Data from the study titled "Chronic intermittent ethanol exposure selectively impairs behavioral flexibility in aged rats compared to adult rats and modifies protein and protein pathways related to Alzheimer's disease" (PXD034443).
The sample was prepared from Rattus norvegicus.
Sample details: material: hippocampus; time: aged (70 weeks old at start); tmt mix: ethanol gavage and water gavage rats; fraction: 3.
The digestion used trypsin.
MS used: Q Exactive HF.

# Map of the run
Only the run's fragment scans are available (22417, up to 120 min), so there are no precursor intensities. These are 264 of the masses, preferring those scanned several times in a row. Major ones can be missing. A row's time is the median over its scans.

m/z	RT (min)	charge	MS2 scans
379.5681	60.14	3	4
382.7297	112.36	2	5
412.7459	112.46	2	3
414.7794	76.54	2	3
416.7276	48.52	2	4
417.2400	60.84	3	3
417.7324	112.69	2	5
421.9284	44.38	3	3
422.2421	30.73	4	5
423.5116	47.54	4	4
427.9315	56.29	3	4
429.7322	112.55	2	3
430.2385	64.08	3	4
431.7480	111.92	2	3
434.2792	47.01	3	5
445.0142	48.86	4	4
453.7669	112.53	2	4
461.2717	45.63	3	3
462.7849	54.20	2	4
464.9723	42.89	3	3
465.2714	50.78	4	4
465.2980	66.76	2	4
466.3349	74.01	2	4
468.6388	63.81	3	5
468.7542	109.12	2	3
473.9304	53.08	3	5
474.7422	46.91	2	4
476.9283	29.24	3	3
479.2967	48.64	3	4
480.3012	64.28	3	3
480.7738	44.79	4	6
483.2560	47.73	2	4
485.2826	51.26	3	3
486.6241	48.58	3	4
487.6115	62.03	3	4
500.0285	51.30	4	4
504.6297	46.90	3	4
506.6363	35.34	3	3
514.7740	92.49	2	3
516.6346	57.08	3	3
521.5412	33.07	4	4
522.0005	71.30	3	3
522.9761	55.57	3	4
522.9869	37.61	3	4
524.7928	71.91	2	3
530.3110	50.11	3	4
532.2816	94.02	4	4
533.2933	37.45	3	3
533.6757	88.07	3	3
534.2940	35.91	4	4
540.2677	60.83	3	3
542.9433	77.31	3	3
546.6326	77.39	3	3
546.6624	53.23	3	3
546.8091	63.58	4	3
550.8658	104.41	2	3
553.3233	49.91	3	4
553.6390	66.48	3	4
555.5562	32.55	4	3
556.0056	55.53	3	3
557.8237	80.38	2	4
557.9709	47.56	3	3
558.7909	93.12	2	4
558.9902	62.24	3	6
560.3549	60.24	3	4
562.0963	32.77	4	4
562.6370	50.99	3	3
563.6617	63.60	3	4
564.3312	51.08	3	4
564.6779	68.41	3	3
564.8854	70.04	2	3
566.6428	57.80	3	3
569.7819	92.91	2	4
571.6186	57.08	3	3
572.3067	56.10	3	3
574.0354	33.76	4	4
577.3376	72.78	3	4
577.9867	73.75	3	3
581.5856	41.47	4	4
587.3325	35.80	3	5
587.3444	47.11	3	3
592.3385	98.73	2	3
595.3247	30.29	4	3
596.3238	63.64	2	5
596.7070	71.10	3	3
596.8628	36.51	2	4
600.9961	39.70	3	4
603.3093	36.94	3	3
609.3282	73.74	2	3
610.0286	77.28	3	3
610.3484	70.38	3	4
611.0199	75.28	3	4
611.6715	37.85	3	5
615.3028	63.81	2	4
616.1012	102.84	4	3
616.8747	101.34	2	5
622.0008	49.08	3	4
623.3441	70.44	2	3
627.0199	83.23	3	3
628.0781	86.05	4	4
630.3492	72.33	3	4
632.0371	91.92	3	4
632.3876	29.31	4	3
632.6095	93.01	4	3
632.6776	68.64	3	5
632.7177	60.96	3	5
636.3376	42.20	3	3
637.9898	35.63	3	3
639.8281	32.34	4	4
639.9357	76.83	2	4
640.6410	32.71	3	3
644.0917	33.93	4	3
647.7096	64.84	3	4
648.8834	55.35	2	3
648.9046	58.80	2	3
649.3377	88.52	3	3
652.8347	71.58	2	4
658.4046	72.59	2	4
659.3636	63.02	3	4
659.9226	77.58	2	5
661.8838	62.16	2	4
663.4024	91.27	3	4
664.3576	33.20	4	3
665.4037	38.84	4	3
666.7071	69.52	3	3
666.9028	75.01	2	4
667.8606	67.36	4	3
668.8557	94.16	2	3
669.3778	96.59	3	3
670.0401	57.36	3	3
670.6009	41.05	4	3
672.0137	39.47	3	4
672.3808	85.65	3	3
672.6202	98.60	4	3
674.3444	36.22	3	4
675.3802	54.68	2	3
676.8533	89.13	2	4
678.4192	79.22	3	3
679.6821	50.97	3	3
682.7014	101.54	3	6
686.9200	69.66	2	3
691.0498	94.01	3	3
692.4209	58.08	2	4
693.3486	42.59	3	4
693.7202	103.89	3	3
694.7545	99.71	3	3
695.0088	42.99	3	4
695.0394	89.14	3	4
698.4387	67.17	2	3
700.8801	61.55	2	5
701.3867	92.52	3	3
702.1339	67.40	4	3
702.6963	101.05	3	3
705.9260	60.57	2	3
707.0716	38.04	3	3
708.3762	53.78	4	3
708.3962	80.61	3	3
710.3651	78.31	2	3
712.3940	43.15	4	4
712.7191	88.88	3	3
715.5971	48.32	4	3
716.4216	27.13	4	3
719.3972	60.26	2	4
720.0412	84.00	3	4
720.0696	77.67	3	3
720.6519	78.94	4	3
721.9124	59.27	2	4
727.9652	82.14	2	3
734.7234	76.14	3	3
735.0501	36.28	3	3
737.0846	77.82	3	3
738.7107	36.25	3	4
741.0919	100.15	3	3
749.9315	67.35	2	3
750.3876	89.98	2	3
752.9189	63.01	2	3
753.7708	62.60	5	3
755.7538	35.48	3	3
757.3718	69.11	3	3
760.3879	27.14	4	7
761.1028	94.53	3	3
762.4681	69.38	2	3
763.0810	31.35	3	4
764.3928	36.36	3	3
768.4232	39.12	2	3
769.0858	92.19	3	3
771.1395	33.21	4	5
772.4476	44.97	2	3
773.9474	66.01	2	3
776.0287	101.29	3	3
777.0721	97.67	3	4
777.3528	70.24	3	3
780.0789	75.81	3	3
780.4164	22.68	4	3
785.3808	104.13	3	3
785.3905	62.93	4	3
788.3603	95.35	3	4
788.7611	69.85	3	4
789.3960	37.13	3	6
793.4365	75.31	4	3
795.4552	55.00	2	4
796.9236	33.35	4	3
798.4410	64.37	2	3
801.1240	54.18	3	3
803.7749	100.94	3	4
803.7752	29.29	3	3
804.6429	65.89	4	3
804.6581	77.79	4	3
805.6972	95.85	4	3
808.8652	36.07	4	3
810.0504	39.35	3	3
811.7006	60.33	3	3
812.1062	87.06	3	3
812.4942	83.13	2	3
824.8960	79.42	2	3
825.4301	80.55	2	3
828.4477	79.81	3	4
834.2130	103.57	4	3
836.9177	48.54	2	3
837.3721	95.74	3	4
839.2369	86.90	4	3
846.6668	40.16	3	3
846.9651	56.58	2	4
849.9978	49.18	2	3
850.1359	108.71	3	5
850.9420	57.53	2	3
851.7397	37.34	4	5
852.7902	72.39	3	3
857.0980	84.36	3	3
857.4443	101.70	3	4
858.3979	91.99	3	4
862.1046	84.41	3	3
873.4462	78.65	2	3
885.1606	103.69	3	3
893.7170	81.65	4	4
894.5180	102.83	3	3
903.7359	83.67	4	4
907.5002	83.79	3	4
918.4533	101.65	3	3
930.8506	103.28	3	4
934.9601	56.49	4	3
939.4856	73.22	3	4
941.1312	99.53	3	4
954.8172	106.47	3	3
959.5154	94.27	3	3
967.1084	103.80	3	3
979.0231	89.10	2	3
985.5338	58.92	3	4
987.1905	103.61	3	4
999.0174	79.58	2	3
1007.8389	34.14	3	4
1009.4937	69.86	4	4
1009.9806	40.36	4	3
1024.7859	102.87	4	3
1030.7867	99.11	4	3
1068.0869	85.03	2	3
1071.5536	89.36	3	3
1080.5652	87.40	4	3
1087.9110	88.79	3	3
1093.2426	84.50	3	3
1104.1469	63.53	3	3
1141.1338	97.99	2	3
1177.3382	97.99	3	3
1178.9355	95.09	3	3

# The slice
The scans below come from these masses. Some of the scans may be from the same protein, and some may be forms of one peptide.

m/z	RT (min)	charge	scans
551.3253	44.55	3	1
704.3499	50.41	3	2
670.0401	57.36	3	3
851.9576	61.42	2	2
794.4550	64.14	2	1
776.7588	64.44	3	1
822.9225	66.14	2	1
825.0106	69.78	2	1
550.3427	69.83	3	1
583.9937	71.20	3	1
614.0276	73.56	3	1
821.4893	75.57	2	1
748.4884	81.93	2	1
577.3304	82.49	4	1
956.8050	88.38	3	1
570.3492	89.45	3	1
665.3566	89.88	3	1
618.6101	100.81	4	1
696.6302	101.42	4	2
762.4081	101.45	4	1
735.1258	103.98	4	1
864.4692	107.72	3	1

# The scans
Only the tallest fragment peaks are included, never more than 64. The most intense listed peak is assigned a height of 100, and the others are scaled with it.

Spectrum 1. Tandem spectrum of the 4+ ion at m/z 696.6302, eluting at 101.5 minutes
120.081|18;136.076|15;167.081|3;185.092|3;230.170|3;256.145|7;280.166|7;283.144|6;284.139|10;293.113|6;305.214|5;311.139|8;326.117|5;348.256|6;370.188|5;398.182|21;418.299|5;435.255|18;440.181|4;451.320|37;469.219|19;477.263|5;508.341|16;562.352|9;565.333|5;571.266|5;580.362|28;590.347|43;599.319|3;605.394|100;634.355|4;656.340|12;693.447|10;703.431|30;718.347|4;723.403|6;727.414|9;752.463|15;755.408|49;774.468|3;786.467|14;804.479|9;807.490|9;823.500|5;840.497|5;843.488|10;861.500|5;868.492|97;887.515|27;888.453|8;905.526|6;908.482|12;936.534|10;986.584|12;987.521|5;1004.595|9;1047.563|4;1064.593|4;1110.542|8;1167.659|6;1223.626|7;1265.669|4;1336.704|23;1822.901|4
Sequence: [+304.2071]-DGLITTVYFYELQENLEK[+304.2071]
Certainty: very high, 99%
Protein: Microtubule-associated serine/threonine-protein kinase 1 (Mast1, Q810W7)
Peak labels: y1 +K[+304.2071] at 451.320; y2 +E at 580.362; y3 +L at 693.447; y4 +N at 807.490; y5 +E at 936.534; y6 +Q at 1064.593; b2 +[+304.2071]-DG at 477.263; b3 +L at 590.347; b4 +I at 703.431; b5 +T at 804.479; b6 +T at 905.526; b7 +V at 1004.595; b8 +Y at 1167.659; y6-NH3 at 1047.563; b5-H2O at 786.467; b6-H2O at 887.515; b7-H2O at 986.584; a3 at 562.352; int FYE at 440.181; imm. F at 120.081; imm. Y at 136.076; cleaved tag at 305.214
Apparently also in the isolation window: [+304.2071]-MYGVLPWNAFPGK[+304.2071] (3+, m/z 696.72): y2 at 508.341; b2 at 599.319; y3 at 605.394; b3 at 656.340; y4 at 752.463; b4 at 755.408; y5 at 823.500; b5 at 868.492; b8 at 1265.669; b9 at 1336.704

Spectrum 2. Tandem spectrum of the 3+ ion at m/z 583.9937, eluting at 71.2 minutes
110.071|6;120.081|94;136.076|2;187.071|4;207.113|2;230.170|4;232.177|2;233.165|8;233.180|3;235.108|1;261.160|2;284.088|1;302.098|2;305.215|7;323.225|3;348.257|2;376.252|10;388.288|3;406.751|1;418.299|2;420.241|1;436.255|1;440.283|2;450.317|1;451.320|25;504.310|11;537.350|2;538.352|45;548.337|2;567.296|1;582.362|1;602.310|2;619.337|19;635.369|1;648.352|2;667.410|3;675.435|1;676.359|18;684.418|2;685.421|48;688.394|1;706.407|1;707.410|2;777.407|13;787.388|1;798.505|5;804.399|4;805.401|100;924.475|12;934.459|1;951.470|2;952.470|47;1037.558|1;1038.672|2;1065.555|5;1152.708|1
Sequence: [+304.2071]-AQDGEFIFSK[+304.2071]
Certainty: very high, 99%
Protein: Prostaglandin F2 receptor negative regulator (Ptgfrn, Q62786)
Peak labels: y1 +K[+304.2071] at 451.320; y2 +S at 538.352; y3 +F at 685.421; y4 +I at 798.505; b1 +[+304.2071]-A at 376.252; b2 +Q at 504.310; b3 +D at 619.337; b4 +G at 676.359; b5 +E at 805.401; b6 +F at 952.470; b7 +I at 1065.555; y3-H2O at 667.410; b3-NH3 at 602.310; b5-H2O at 787.388; b6-H2O at 934.459; a1 at 348.257; a5 at 777.407; a6 at 924.475; a7 at 1037.558; int GE at 187.071; int FS-CO at 207.113; int FI-CO at 233.165; int FS at 235.108; int FI at 261.160; int DGE-H2O at 284.088; int DGE at 302.098; imm. F at 120.081; cleaved tag at 305.215

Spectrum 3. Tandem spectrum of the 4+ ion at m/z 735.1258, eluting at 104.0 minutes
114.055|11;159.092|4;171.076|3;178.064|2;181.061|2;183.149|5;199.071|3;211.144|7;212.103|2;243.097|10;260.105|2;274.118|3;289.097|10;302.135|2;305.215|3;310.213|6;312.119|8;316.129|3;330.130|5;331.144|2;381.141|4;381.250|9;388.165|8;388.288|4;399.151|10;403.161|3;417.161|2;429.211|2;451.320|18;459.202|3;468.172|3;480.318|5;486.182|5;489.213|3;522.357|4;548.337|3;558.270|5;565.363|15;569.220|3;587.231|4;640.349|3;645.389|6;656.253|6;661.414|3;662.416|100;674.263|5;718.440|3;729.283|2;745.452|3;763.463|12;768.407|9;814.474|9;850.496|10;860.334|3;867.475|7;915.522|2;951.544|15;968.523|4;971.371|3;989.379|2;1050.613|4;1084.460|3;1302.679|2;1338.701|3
Sequence: [+42.0106]-AESSSTSWELPLVAVC[+57.0215]QVTSTPNK[+304.2071]
Certainty: very high, 99%
Protein: Deaminated glutathione amidase (Nit1, Q7TQ94)
Peak labels: y1 +K[+304.2071] at 451.320; y2 +N at 565.363; y3 +P at 662.416; y4 +T at 763.463; y5 +S at 850.496; y6 +T at 951.544; y7 +V at 1050.613; y9 +C[+57.0215]Q at 1338.701; b1 +[+42.0106]-A at 114.055; b2 +E at 243.097; b3 +S at 330.130; b4 +S at 417.161; y2-NH3 at 548.337; y3-NH3 at 645.389; y4-H2O at 745.452; b3-H2O at 312.119; b4-H2O at 399.151; b5-H2O at 486.182; b6-H2O at 587.231; b7-H2O at 674.263; b9-H2O at 989.379; a3 at 302.135; int LP-CO at 183.149; int LP at 211.144; int PN at 212.103; int VC[+57.0215] at 260.105; int SW at 274.118; int C[+57.0215]Q at 289.097; int PLV at 310.213; int WE at 316.129; int AVC[+57.0215] at 331.144; int PLVA at 381.250; int VC[+57.0215]Q at 388.165; int SWE at 403.161; int WEL at 429.211; int AVC[+57.0215]Q at 459.202; int PLVAV at 480.318; int C[+57.0215]QVT at 489.213; int PLVAVC[+57.0215] at 640.349; imm. W at 159.092; cleaved tag at 305.215

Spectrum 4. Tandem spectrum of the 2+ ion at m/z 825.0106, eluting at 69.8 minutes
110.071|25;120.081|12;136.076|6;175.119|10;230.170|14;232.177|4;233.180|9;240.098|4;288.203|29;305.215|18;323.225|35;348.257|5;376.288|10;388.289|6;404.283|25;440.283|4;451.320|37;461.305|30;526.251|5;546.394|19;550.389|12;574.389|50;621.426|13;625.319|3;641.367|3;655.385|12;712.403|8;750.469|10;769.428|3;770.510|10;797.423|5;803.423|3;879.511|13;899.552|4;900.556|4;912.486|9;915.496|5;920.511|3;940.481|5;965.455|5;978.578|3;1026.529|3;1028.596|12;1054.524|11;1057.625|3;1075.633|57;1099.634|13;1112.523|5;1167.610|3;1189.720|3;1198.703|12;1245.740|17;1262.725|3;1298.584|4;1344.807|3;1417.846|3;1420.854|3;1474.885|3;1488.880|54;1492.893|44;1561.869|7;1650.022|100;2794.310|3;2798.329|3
Sequence: [+304.2071]-VGLPVEEAVK[+304.2071]
Certainty: very high, 99%
Protein: COP9 signalosome complex subunit 8 (Cops8, Q6P4Z9)
Peak labels: y1 +K[+304.2071] at 451.320; y2 +V at 550.389; y3 +A at 621.426; y4 +E at 750.469; y5 +E at 879.511; y6 +V at 978.578; y7 +P at 1075.633; y9 +GL at 1245.740; b1 +[+304.2071]-V at 404.283; b2 +G at 461.305; b3 +L at 574.389; b5 +PV at 770.510; b6 +E at 899.552; b7 +E at 1028.596; b8 +A at 1099.634; b9 +V at 1198.703; y7-H2O at 1057.625; a1 at 376.288; a3 at 546.394; int PVEEA at 526.251; int PVEEAV at 625.319; cleaved tag at 305.215; b6 isotope at 900.556

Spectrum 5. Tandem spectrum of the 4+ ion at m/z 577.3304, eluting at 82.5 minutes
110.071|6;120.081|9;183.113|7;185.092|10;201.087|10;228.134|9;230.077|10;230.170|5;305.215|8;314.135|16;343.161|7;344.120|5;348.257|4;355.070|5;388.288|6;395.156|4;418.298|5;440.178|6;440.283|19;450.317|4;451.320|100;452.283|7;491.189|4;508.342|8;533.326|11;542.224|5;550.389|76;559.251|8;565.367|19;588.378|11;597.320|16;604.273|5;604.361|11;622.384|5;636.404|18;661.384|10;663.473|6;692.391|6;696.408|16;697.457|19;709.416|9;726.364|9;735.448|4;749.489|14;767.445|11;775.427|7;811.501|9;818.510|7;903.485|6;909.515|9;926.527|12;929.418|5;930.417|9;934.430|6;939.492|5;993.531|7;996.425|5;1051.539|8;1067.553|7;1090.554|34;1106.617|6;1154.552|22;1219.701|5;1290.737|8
Sequence: [+304.2071]-LDAGNQLALIEEFHK[+304.2071]
Certainty: very high, 99%
Protein: Stalled ribosome sensor GCN1 (Gcn1, F1LRI5)
Peak labels: y1 +K[+304.2071] at 451.320; y2 +H at 588.378; y3 +F at 735.448; y5 +EE at 993.531; y6 +I at 1106.617; y7 +L at 1219.701; y8 +A at 1290.737; b1 +[+304.2071]-L at 418.298; b2 +D at 533.326; b3 +A at 604.361; b4 +G at 661.384; b5 +N at 775.427; b6 +Q at 903.485; imm. H at 110.071; imm. F at 120.081; cleaved tag at 305.215

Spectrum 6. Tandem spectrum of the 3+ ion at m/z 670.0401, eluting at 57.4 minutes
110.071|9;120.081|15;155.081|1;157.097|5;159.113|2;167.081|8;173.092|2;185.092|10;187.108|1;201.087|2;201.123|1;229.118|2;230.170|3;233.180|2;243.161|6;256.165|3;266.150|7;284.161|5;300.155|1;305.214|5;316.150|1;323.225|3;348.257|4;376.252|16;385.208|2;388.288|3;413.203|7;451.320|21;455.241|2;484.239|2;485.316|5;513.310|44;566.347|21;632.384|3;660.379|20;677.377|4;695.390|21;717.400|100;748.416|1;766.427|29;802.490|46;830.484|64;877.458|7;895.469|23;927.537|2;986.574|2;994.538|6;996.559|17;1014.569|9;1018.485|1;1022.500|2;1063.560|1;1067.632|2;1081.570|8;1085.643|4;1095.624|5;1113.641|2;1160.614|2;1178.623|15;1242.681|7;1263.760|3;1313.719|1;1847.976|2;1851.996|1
Sequence: [+304.2071]-AHFGLPSVEAEDK[+304.2071]
Certainty: very high, 99%
Protein: AP-1 complex subunit mu-1 (Ap1m1, Q32Q06)
Peak labels: y1 +K[+304.2071] at 451.320; y2 +D at 566.347; y3 +E at 695.390; y4 +A at 766.427; y5 +E at 895.469; y6 +V at 994.538; y7 +S at 1081.570; y8 +P at 1178.623; b1 +[+304.2071]-A at 376.252; b2 +H at 513.310; b3 +F at 660.379; b4 +G at 717.400; b5 +L at 830.484; b6 +P at 927.537; b7 +S at 1014.569; b8 +V at 1113.641; b9 +E at 1242.681; b10 +A at 1313.719; y3-H2O at 677.377; y4-H2O at 748.416; y5-H2O at 877.458; y7-H2O at 1063.560; y8-H2O at 1160.614; b7-H2O at 996.559; b8-H2O at 1095.624; a1 at 348.257; a2 at 485.316; a3 at 632.384; a5 at 802.490; a7 at 986.574; a8 at 1085.643; int PS-CO at 157.097; int SV-CO at 159.113; int PS-H2O at 167.081; int EA-CO at 173.092; int PS at 185.092; int SV at 187.108; int EA at 201.087; int VE-CO at 201.123; int VE at 229.118; int PSV-H2O at 266.150; int PSV at 284.161; int VEA at 300.155; int SVE at 316.150; int PSVE at 413.203; int HFGL at 455.241; int PSVEA at 484.239; imm. H at 110.071; imm. F at 120.081; cleaved tag at 305.214

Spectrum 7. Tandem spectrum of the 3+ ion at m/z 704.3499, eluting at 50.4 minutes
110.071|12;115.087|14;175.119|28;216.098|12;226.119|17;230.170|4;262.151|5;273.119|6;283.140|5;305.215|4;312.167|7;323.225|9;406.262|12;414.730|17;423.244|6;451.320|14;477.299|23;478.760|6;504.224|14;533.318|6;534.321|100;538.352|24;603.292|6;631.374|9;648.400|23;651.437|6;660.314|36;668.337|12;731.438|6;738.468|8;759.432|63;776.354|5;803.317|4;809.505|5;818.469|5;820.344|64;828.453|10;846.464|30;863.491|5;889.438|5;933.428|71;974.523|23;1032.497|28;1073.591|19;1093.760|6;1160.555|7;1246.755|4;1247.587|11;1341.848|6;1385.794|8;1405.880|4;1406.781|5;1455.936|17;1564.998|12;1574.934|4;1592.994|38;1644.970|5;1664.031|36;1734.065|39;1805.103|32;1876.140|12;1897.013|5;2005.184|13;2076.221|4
Sequence: not identified

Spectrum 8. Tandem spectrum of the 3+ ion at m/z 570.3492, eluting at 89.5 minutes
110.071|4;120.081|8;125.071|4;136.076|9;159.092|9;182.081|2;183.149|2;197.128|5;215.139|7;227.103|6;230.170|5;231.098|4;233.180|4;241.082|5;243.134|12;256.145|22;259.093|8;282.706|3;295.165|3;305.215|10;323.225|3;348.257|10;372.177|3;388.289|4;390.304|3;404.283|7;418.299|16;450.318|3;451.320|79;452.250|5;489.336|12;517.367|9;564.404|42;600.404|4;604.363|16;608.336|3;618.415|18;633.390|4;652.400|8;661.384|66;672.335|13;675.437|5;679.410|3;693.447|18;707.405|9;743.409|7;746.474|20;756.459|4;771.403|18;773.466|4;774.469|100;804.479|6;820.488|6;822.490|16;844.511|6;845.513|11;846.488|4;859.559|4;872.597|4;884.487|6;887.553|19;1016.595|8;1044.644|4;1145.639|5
Sequence: [+304.2071]-LAN[+0.9840]GLLEELK[+304.2071]
Certainty: very high, 99%
Protein: Stalled ribosome sensor GCN1 (Gcn1, F1LRI5)
Peak labels: y1 +K[+304.2071] at 451.320; y2 +L at 564.404; y2^2+ at 282.706; y3 +E at 693.447; y4 +E at 822.490; b1 +[+304.2071]-L at 418.299; b2 +A at 489.336; b3 +N[+0.9840] at 604.363; b4 +G at 661.384; b5 +L at 774.469; b6 +L at 887.553; b7 +E at 1016.595; b8 +E at 1145.639; y3-H2O at 675.437; y4-H2O at 804.479; b5-H2O at 756.459; a1 at 390.304; a4 at 633.390; a5 at 746.474; a6 at 859.559; int LE-CO at 215.139; int EE-CO at 231.098; int EE-H2O at 241.082; int LE at 243.134; int EE at 259.093; int LEE at 372.177; cleaved tag at 305.215

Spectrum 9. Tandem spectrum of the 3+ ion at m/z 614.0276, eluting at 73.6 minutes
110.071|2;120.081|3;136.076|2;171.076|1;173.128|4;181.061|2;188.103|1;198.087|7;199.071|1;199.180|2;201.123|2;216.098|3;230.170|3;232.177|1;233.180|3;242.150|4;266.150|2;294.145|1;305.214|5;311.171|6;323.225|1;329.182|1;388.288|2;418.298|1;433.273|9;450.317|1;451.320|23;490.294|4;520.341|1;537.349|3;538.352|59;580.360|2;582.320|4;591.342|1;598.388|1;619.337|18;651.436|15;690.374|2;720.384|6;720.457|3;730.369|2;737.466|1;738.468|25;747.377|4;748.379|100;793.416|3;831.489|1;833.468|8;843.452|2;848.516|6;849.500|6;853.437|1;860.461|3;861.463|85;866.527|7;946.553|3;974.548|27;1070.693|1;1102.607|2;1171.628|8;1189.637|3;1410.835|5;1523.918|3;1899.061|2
Sequence: [+304.2071]-QGEELLQSLSK[+304.2071]
Certainty: very high, 99%
Protein: Stalled ribosome sensor GCN1 (Gcn1, F1LRI5)
Peak labels: y1 +K[+304.2071] at 451.320; y2 +S at 538.352; y3 +L at 651.436; y4 +S at 738.468; y5 +Q at 866.527; b1 +[+304.2071]-Q at 433.273; b2 +G at 490.294; b3 +E at 619.337; b4 +E at 748.379; b5 +L at 861.463; b6 +L at 974.548; b7 +Q at 1102.607; b8 +S at 1189.637; y2-H2O at 520.341; y4-H2O at 720.457; y5-H2O at 848.516; y5-NH3 at 849.500; b4-H2O at 730.369; b5-H2O at 843.452; b8-H2O at 1171.628; a3 at 591.342; a4 at 720.384; a5 at 833.468; a6 at 946.553; int SL-CO at 173.128; int QS-CO at 188.103; int QS-H2O at 198.087; int SL at 201.123; int QS at 216.098; int LQ at 242.150; int LQS-H2O at 311.171; int LQS at 329.182; cleaved tag at 305.214

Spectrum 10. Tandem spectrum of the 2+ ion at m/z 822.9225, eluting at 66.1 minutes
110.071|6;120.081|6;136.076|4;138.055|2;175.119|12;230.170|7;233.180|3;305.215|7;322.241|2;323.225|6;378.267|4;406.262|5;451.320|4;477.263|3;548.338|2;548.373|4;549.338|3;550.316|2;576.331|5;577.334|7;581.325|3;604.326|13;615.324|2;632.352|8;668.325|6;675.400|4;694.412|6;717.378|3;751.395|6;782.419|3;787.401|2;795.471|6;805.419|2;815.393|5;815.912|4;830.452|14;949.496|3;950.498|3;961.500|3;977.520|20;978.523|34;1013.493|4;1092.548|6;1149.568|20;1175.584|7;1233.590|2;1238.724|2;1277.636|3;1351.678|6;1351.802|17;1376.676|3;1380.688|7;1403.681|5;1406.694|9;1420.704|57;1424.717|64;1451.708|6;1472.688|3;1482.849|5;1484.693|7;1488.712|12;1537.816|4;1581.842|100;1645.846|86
Sequence: [+304.2071]-TM[+15.9949]DFPTPAAAFR
Certainty: high, 90%
Protein: NFU1 iron-sulfur cluster scaffold homolog, mitochondrial (Nfu1, D3ZA85)
Peak labels: y1 +R at 175.119; y6 at 632.352; y8 +PT at 830.452; y9 +F at 977.520; y10 +D at 1092.548; b1 +[+304.2071]-T at 406.262; b3 +M[+15.9949]D at 668.325; b4 +F at 815.393; b6 +PT at 1013.493; y6-NH3 at 615.324; y11-CH4SO at 1175.584; b3-CH4SO at 604.326; b4-CH4SO at 751.395; b6-CH4SO at 949.496; a1 at 378.267; a4 at 787.401; imm. F at 120.081; cleaved tag at 305.215; b6-CH4SO isotope at 950.498

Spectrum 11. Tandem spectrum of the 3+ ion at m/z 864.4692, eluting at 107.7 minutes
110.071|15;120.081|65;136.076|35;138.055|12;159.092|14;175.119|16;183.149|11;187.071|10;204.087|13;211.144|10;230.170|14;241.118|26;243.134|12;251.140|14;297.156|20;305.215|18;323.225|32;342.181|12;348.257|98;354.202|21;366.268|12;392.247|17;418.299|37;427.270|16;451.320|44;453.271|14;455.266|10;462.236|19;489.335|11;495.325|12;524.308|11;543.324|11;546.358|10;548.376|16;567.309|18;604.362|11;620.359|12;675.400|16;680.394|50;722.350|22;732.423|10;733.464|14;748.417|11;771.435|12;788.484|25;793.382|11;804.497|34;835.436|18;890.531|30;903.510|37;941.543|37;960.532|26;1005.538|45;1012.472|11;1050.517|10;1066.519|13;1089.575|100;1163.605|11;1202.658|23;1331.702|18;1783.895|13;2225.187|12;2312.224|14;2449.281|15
Sequence: [+304.2071]-LQELDGELEAALGLLDAIM[+15.9949]TR
Certainty: very high, 99%
Protein: Stalled ribosome sensor GCN1 (Gcn1, F1LRI5)
Peak labels: y1 +R at 175.119; y6 at 722.350; y7 +L at 835.436; y9 +GL at 1005.538; b1 +[+304.2071]-L at 418.299; b2 +Q at 546.358; b3 +E at 675.400; b4 +L at 788.484; b5 +D at 903.510; b6 +G at 960.532; b7 +E at 1089.575; b8 +L at 1202.658; b9 +E at 1331.702; y5-CH4SO at 543.324; y7-CH4SO at 771.435; y9-CH4SO at 941.543; cleaved tag at 305.215

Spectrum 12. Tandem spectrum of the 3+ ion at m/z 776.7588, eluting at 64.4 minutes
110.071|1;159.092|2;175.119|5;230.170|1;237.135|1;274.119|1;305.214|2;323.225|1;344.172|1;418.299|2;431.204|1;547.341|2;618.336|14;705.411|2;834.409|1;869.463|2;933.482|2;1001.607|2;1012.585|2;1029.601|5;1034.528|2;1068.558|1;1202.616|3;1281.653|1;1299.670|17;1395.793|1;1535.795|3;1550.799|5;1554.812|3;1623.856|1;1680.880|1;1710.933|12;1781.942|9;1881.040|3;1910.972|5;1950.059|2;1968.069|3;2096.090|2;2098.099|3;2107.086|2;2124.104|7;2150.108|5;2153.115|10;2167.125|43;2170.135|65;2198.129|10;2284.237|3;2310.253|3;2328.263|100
Sequence: [+304.2071]-LETGAPRPPATVTN[+0.9840]AVSWR
Certainty: very high, 99%
Protein: AP-1 complex subunit mu-1 (Ap1m1, Q32Q06)
Peak labels: y1 +R at 175.119; y5 at 618.336; y7 +TN[+0.9840] at 834.409; y8 +V at 933.482; y9 +T at 1034.528; y11 +PA at 1202.616; y12 +P at 1299.670; y15 +APR at 1623.856; y16 +G at 1680.880; y18 +ET at 1910.972; b1 +[+304.2071]-L at 418.299; b2 +E at 547.341; b4 +TG at 705.411; b7 +APR at 1029.601; b11 at 1395.793; b14 +VTN[+0.9840] at 1710.933; b16 +AV at 1881.040; b17 +S at 1968.069; y2-NH3 at 344.172; y3-NH3 at 431.204; y12-H2O at 1281.653; y14-NH3 at 1535.795; b17-H2O at 1950.059; a7 at 1001.607; p at 2328.263; imm. W at 159.092; cleaved tag at 305.214

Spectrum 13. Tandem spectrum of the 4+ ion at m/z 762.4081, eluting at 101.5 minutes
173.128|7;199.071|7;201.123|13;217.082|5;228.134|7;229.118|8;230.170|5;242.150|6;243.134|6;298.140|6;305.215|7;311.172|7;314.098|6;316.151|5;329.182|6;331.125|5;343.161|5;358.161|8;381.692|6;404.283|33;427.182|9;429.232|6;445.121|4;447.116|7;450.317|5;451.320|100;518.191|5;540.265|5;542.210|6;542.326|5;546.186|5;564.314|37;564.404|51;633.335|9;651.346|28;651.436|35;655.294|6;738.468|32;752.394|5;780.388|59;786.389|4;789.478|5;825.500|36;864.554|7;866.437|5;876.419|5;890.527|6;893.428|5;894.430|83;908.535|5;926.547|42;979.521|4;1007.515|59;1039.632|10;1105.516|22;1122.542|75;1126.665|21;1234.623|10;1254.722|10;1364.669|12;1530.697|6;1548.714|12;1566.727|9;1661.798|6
Sequence: [+304.2071]-VC[+57.0215]SENLDLEDSLLQSLTSSSLK[+304.2071]
Certainty: very high, 99%
Protein: Microtubule-associated protein 9 (Map9, D3ZAG3)
Peak labels: y1 +K[+304.2071] at 451.320; y2 +L at 564.404; y3 +S at 651.436; y4 +S at 738.468; y5 +S at 825.500; y6 +T at 926.547; y7 +L at 1039.632; y8 +S at 1126.665; y9 +Q at 1254.722; b1 +[+304.2071]-V at 404.283; b2 +C[+57.0215] at 564.314; b3 +S at 651.346; b4 +E at 780.388; b5 +N at 894.430; b6 +L at 1007.515; b7 +D at 1122.542; b9 +LE at 1364.669; b11 +DS at 1566.727; y6-H2O at 908.535; b3-H2O at 633.335; b5-H2O at 876.419; b7-NH3 at 1105.516; b11-H2O at 1548.714; b12-H2O at 1661.798; a4 at 752.394; a5 at 866.437; a6 at 979.521; int SL-CO at 173.128; int SE-H2O at 199.071; int SL at 201.123; int SE at 217.082; int NL at 228.134; int LD at 229.118; int LQ at 242.150; int LE at 243.134; int DSL-H2O at 298.140; int LQS-H2O at 311.172; int DSL at 316.151; int LQS at 329.182; int SEN at 331.125; int NLD at 343.161; int DLE at 358.161; int DSLL at 429.232; cleaved tag at 305.215

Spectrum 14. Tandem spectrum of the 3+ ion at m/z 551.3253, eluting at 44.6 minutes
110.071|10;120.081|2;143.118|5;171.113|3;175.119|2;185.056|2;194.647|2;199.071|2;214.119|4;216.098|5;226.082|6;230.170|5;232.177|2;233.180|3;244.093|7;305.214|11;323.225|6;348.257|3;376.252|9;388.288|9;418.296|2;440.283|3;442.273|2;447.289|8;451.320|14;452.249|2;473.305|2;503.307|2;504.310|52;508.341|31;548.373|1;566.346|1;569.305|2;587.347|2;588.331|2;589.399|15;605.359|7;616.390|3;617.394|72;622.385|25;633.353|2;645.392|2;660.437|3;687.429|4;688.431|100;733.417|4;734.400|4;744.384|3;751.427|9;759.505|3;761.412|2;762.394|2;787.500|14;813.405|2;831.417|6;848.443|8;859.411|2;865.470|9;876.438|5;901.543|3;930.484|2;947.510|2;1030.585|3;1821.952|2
Sequence: [+304.2071]-AAGIAVNENGK[+304.2071]
Certainty: very high, 99%
Protein: F-box protein 10 (Fbxo10, A0ABK0LMG6)
Peak labels: y1 +K[+304.2071] at 451.320; y2 +G at 508.341; y3 +N at 622.385; y4 +E at 751.427; y5 +N at 865.470; b1 +[+304.2071]-A at 376.252; b2 +A at 447.289; b3 +G at 504.310; b4 +I at 617.394; b5 +A at 688.431; b6 +V at 787.500; b7 +N at 901.543; b8 +E at 1030.585; y3-NH3 at 605.359; y4-H2O at 733.417; y4-NH3 at 734.400; y5-NH3 at 848.443; y6-NH3 at 947.510; a1 at 348.257; a4 at 589.399; a5 at 660.437; a6 at 759.505; int GI-CO at 143.118; int GI at 171.113; int VN at 214.119; int NE-CO at 216.098; int NE-H2O at 226.082; int NE at 244.093; cleaved tag at 305.214

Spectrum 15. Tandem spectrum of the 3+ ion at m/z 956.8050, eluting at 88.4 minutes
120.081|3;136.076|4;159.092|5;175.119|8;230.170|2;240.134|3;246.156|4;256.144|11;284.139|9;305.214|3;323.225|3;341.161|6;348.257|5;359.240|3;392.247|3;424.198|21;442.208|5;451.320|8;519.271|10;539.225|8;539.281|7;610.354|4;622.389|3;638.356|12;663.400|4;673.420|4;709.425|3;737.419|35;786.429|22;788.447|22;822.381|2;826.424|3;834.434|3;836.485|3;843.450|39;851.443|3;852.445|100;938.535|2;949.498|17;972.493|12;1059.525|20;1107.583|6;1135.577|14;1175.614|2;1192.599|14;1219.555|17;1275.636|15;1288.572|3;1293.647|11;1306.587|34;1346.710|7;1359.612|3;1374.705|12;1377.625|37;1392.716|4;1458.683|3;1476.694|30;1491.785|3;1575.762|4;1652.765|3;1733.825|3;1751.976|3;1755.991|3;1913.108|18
Sequence: [+304.2071]-SM[+15.9949]VVDPWGTVVASC[+57.0215]SEGPGLC[+57.0215]LAR
Certainty: very high, 99%
Protein: Deaminated glutathione amidase (Nit1, Q7TQ94)
Peak labels: y1 +R at 175.119; y2 +A at 246.156; y3 +L at 359.240; y4 +C[+57.0215] at 519.271; y7 +PGL at 786.429; y8 +G at 843.450; y9 +E at 972.493; y10 +S at 1059.525; y11 +C[+57.0215] at 1219.555; y12 +S at 1306.587; y13 +A at 1377.625; y14 +V at 1476.694; y15 +V at 1575.762; y17 +GT at 1733.825; b1 +[+304.2071]-S at 392.247; b2 +M[+15.9949] at 539.281; b3 +V at 638.356; b4 +V at 737.419; b5 +D at 852.445; b6 +P at 949.498; b7 +W at 1135.577; b8 +G at 1192.599; b9 +T at 1293.647; b10 +V at 1392.716; b11 +V at 1491.785; y8-NH3 at 826.424; y12-H2O at 1288.572; y13-H2O at 1359.612; y14-H2O at 1458.683; b4-CH4SO at 673.420; b5-CH4SO at 788.447; b5-H2O at 834.434; b9-H2O at 1275.636; b10-H2O at 1374.705; a3 at 610.354; a4 at 709.425; a7 at 1107.583; int PW-CO at 256.144; int PW at 284.139; int PWG at 341.161; int PWGT at 442.208; imm. W at 159.092; cleaved tag at 305.214

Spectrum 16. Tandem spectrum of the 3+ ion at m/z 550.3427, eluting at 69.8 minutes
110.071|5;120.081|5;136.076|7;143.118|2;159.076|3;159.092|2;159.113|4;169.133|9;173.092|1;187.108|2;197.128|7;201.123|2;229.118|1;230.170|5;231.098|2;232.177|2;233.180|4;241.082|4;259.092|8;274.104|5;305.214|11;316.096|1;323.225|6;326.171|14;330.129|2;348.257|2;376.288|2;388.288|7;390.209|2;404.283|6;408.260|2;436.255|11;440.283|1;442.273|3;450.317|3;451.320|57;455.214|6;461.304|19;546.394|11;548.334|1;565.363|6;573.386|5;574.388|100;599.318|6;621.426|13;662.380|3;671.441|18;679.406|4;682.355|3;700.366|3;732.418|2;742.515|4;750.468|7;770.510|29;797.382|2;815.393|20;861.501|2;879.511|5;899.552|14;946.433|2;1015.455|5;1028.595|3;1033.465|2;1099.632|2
Same neutral mass as scan 4, in a different charge state and at about the same time. Recurring here: scan 4's b5, b6, b7, b8, y1, y3, y4 and y5.
Sequence: [+304.2071]-VGLPVEEAVK[+304.2071]
Certainty: very high, 99%
Protein: COP9 signalosome complex subunit 8 (Cops8, Q6P4Z9)
Peak labels: y1 +K[+304.2071] at 451.320; y3 +AV at 621.426; y4 +E at 750.468; y5 +E at 879.511; b1 +[+304.2071]-V at 404.283; b2 +G at 461.304; b3 +L at 574.388; b4 +P at 671.441; b5 +V at 770.510; b6 +E at 899.552; b7 +E at 1028.595; b8 +A at 1099.632; y5-H2O at 861.501; a1 at 376.288; a3 at 546.394; a5 at 742.515; int PV-CO at 169.133; int PV at 197.128; int VE-CO at 201.123; int VE at 229.118; int EE-CO at 231.098; int EE-H2O at 241.082; int EE at 259.092; int PVE at 326.171; int EEA at 330.129; int PVEE at 455.214; cleaved tag at 305.214

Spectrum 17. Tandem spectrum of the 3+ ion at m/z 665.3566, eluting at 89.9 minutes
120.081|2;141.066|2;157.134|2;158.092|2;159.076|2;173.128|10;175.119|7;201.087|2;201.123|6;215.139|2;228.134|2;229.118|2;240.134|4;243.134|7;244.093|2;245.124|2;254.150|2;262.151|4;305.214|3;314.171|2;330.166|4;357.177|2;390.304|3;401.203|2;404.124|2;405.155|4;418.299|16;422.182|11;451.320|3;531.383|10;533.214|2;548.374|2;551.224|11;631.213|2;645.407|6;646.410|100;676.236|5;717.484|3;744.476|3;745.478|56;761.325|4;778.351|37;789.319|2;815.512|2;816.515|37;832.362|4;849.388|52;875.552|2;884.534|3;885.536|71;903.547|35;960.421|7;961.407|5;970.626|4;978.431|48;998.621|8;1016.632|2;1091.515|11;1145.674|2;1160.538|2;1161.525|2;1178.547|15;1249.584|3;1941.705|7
Sequence: [+304.2071]-ILDVASLEALNEC[+57.0215]SR
Certainty: very high, 99%
Protein: Stalled ribosome sensor GCN1 (Gcn1, F1LRI5)
Peak labels: y1 +R at 175.119; y2 +S at 262.151; y3 +C[+57.0215] at 422.182; y4 +E at 551.224; y6 +LN at 778.351; y7 +A at 849.388; y8 +E at 978.431; y9 +L at 1091.515; y10 +S at 1178.547; y11 +A at 1249.584; b1 +[+304.2071]-I at 418.299; b2 +L at 531.383; b3 +D at 646.410; b4 +V at 745.478; b5 +A at 816.515; b6 +S at 903.547; b7 +L at 1016.632; b8 +E at 1145.674; y1-NH3 at 158.092; y2-NH3 at 245.124; y3-NH3 at 405.155; y4-H2O at 533.214; y6-NH3 at 761.325; y7-NH3 at 832.362; y8-H2O at 960.421; y8-NH3 at 961.407; y10-H2O at 1160.538; y10-NH3 at 1161.525; b6-H2O at 885.536; b7-H2O at 998.621; a1 at 390.304; a4 at 717.484; a6 at 875.552; int AS-H2O at 141.066; int AS at 159.076; int SL-CO at 173.128; int EA at 201.087; int SL at 201.123; int LE-CO at 215.139; int LN at 228.134; int LD at 229.118; int LE at 243.134; int NE at 244.093; int LEA at 314.171; int SLE at 330.166; int LNE at 357.177; int ASLE at 401.203; int NEC[+57.0215] at 404.124; cleaved tag at 305.214

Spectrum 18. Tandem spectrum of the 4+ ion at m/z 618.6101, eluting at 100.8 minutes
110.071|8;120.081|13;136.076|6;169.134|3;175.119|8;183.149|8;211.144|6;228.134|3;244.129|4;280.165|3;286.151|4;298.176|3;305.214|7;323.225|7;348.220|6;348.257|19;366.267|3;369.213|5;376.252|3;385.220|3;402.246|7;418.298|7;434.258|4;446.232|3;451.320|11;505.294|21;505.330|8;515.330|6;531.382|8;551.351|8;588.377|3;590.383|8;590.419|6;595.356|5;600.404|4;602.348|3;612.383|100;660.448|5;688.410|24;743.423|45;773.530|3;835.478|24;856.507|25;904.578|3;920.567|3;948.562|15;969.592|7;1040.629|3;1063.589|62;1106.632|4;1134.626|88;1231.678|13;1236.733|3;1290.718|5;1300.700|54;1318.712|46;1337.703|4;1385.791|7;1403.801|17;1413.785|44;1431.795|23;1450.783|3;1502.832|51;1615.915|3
Sequence: [+304.2071]-FVHFIDAPSLALIMPIVQR
Certainty: very high, 99%
Protein: Stalled ribosome sensor GCN1 (Gcn1, F1LRI5)
Peak labels: y1 +R at 175.119; y3 +VQ at 402.246; y4 +I at 515.330; y5 +P at 612.383; y6 +M at 743.423; y7 +I at 856.507; y8 +L at 969.592; y9 +A at 1040.629; b2 +[+304.2071]-FV at 551.351; b3 +H at 688.410; b4 +F at 835.478; b5 +I at 948.562; b6 +D at 1063.589; b7 +A at 1134.626; b8 +P at 1231.678; b9 +S at 1318.712; b10 +L at 1431.795; b11 +A at 1502.832; b12 +L at 1615.915; y2-NH3 at 286.151; y3-NH3 at 385.220; y5-NH3 at 595.356; b9-H2O at 1300.700; b10-H2O at 1413.785; a5 at 920.567; a7 at 1106.632; a9 at 1290.718; a10 at 1403.801; int PI-CO at 183.149; int PI at 211.144; int VQ at 228.134; int PSL-H2O at 280.165; int PSL at 298.176; int APSL at 369.213; imm. H at 110.071; imm. F at 120.081; cleaved tag at 305.214

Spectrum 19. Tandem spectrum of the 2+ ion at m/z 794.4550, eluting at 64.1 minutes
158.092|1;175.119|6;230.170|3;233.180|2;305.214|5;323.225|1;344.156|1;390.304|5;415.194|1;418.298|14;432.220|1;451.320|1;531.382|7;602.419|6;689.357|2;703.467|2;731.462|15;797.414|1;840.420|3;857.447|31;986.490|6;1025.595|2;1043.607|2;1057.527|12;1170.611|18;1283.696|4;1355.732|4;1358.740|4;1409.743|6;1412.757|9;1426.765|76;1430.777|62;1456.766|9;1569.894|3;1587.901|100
Sequence: [+304.2071]-LLAEPAGSLAGER
Certainty: very high, 99%
Protein: Inositol-tetrakisphosphate 1-kinase (Itpk1, A0A0G2K7L4)
Peak labels: y1 +R at 175.119; y4 +AGE at 432.220; y7 +GSL at 689.357; y9 +PA at 857.447; y10 +E at 986.490; y11 +A at 1057.527; y12 +L at 1170.611; b1 +[+304.2071]-L at 418.298; b2 +L at 531.382; b3 +A at 602.419; b4 +E at 731.462; b8 at 1043.607; y1-NH3 at 158.092; y3-NH3 at 344.156; y4-NH3 at 415.194; y9-NH3 at 840.420; b8-H2O at 1025.595; a1 at 390.304; a4 at 703.467; p at 1587.901; cleaved tag at 305.214

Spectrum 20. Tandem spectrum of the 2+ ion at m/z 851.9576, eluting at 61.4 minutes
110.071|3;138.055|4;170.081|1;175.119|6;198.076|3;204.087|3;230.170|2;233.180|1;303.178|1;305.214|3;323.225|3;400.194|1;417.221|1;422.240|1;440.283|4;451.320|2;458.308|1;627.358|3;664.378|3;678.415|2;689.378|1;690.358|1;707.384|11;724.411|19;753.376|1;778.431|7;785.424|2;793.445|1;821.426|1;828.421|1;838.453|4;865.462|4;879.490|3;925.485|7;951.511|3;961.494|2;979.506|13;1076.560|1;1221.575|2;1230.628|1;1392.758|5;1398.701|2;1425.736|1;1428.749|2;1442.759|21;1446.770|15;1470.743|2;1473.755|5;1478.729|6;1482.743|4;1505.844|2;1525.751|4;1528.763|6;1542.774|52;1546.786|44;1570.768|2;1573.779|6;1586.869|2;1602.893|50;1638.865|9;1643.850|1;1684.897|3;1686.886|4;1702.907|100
Sequence: no reliable match

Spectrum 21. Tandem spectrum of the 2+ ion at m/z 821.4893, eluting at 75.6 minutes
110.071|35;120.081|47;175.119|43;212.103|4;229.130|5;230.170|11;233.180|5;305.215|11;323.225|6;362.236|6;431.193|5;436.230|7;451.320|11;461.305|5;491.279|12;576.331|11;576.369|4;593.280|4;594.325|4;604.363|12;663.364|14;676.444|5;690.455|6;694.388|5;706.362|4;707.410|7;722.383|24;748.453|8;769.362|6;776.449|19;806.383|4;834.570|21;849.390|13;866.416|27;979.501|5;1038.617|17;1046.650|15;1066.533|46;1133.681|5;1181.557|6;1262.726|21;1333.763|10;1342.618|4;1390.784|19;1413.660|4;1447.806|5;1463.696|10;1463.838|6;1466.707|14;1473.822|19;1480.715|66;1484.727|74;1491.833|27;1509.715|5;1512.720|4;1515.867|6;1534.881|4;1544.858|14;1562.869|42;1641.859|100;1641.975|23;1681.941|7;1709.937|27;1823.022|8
Sequence: [+304.2071]-GEIPFETLK[+304.2071]
Certainty: high, 90%
Protein: Ribonuclease L (2',5'-oligoisoadenylate synthetase-dependent) (Rnasel, A6ICV9)
Peak labels: y1 +K[+304.2071] at 451.320; y6 at 1038.617; b1 +[+304.2071]-G at 362.236; b2 +E at 491.279; b3 +I at 604.363; y7-H2O at 1133.681; y8-H2O at 1262.726; a3 at 576.369; p at 1641.975; imm. F at 120.081; cleaved tag at 305.215
Apparently also in the isolation window: [+304.2071]-GVDSIPGFEFNR (2+, m/z 821.43): y1 at 175.119; y3 at 436.230; b2 at 461.305; b3 at 576.331; b4 at 663.364; y6 at 769.362; b5 at 776.449; y7 at 866.416; y8 at 979.501; y9 at 1066.533; y10 at 1181.557

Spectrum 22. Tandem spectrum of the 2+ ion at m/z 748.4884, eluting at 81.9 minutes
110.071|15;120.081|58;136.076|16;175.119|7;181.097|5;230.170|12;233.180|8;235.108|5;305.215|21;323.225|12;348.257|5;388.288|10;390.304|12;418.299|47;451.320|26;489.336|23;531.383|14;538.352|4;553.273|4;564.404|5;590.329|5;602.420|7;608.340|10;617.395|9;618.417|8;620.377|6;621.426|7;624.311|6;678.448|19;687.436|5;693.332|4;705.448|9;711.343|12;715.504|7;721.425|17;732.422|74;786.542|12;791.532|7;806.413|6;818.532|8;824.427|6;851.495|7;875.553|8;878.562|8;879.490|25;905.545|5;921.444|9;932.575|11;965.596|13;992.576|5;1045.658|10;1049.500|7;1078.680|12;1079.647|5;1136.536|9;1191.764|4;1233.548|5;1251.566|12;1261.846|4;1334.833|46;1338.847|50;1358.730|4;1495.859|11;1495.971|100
Sequence: [+304.2071]-LLSSLGGIK[+304.2071]
Certainty: very high, 99%
Protein: Stalled ribosome sensor GCN1 (Gcn1, F1LRI5)
Peak labels: y1 +K[+304.2071] at 451.320; y2 +I at 564.404; y3 +G at 621.426; y4 +G at 678.448; y5 +L at 791.532; y6 +S at 878.562; y7 +S at 965.596; y8 +L at 1078.680; b1 +[+304.2071]-L at 418.299; b2 +L at 531.383; b3 +S at 618.417; b4 +S at 705.448; b5 +L at 818.532; b6 +G at 875.553; b7 +G at 932.575; b8 +I at 1045.658; b4-H2O at 687.436; a1 at 390.304; p at 1495.971; cleaved tag at 305.215

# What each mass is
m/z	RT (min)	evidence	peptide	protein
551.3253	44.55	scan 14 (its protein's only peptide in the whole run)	[+304.2071]-AAGIAVNENGK[+304.2071]	Fbxo10 (rests on one peptide)
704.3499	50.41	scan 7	unknown	-
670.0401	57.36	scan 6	[+304.2071]-AHFGLPSVEAEDK[+304.2071]	Ap1m1
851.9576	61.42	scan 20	unknown	-
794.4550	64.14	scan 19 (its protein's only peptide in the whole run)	[+304.2071]-LLAEPAGSLAGER	Itpk1 (rests on one peptide)
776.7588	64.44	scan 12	[+304.2071]-LETGAPRPPATVTN[+0.9840]AVSWR	Ap1m1
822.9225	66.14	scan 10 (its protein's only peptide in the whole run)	[+304.2071]-TM[+15.9949]DFPTPAAAFR	Nfu1 (rests on one peptide)
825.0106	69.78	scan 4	[+304.2071]-VGLPVEEAVK[+304.2071]	Cops8
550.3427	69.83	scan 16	[+304.2071]-VGLPVEEAVK[+304.2071]	Cops8
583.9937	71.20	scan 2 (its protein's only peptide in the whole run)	[+304.2071]-AQDGEFIFSK[+304.2071]	Ptgfrn (rests on one peptide)
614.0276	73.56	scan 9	[+304.2071]-QGEELLQSLSK[+304.2071]	Gcn1
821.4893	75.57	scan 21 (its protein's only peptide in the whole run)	[+304.2071]-GEIPFETLK[+304.2071]	Rnasel (rests on one peptide)
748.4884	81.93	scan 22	[+304.2071]-LLSSLGGIK[+304.2071]	Gcn1
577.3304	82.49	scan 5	[+304.2071]-LDAGNQLALIEEFHK[+304.2071]	Gcn1
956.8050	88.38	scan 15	[+304.2071]-SM[+15.9949]VVDPWGTVVASC[+57.0215]SEGPGLC[+57.0215]LAR	Nit1
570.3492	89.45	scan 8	[+304.2071]-LAN[+0.9840]GLLEELK[+304.2071]	Gcn1
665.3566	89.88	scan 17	[+304.2071]-ILDVASLEALNEC[+57.0215]SR	Gcn1
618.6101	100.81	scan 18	[+304.2071]-FVHFIDAPSLALIMPIVQR	Gcn1
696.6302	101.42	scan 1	[+304.2071]-DGLITTVYFYELQENLEK[+304.2071]	Mast1
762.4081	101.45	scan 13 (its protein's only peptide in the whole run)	[+304.2071]-VC[+57.0215]SENLDLEDSLLQSLTSSSLK[+304.2071]	Map9 (rests on one peptide)
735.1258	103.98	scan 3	[+42.0106]-AESSSTSWELPLVAVC[+57.0215]QVTSTPNK[+304.2071]	Nit1
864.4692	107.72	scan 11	[+304.2071]-LQELDGELEAALGLLDAIM[+15.9949]TR	Gcn1

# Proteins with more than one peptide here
- Scans 3 and 15: 2 peptides of Deaminated glutathione amidase (Nit1, Q7TQ94). These scans cover residues 38-61 and 273-296 of its 327 residues.
- Scans 5, 8, 9, 11, 17, 18 and 22: 7 peptides of Stalled ribosome sensor GCN1 (Gcn1, F1LRI5). These scans cover residues 591-609, 848-868, 1604-1622, 2223-2237 and 2624-2649 of its 2671 residues.
- Scans 6 and 12: 2 peptides of AP-1 complex subunit mu-1 (Ap1m1, Q32Q06). These scans cover residues 142-160 and 358-370 of its 423 residues.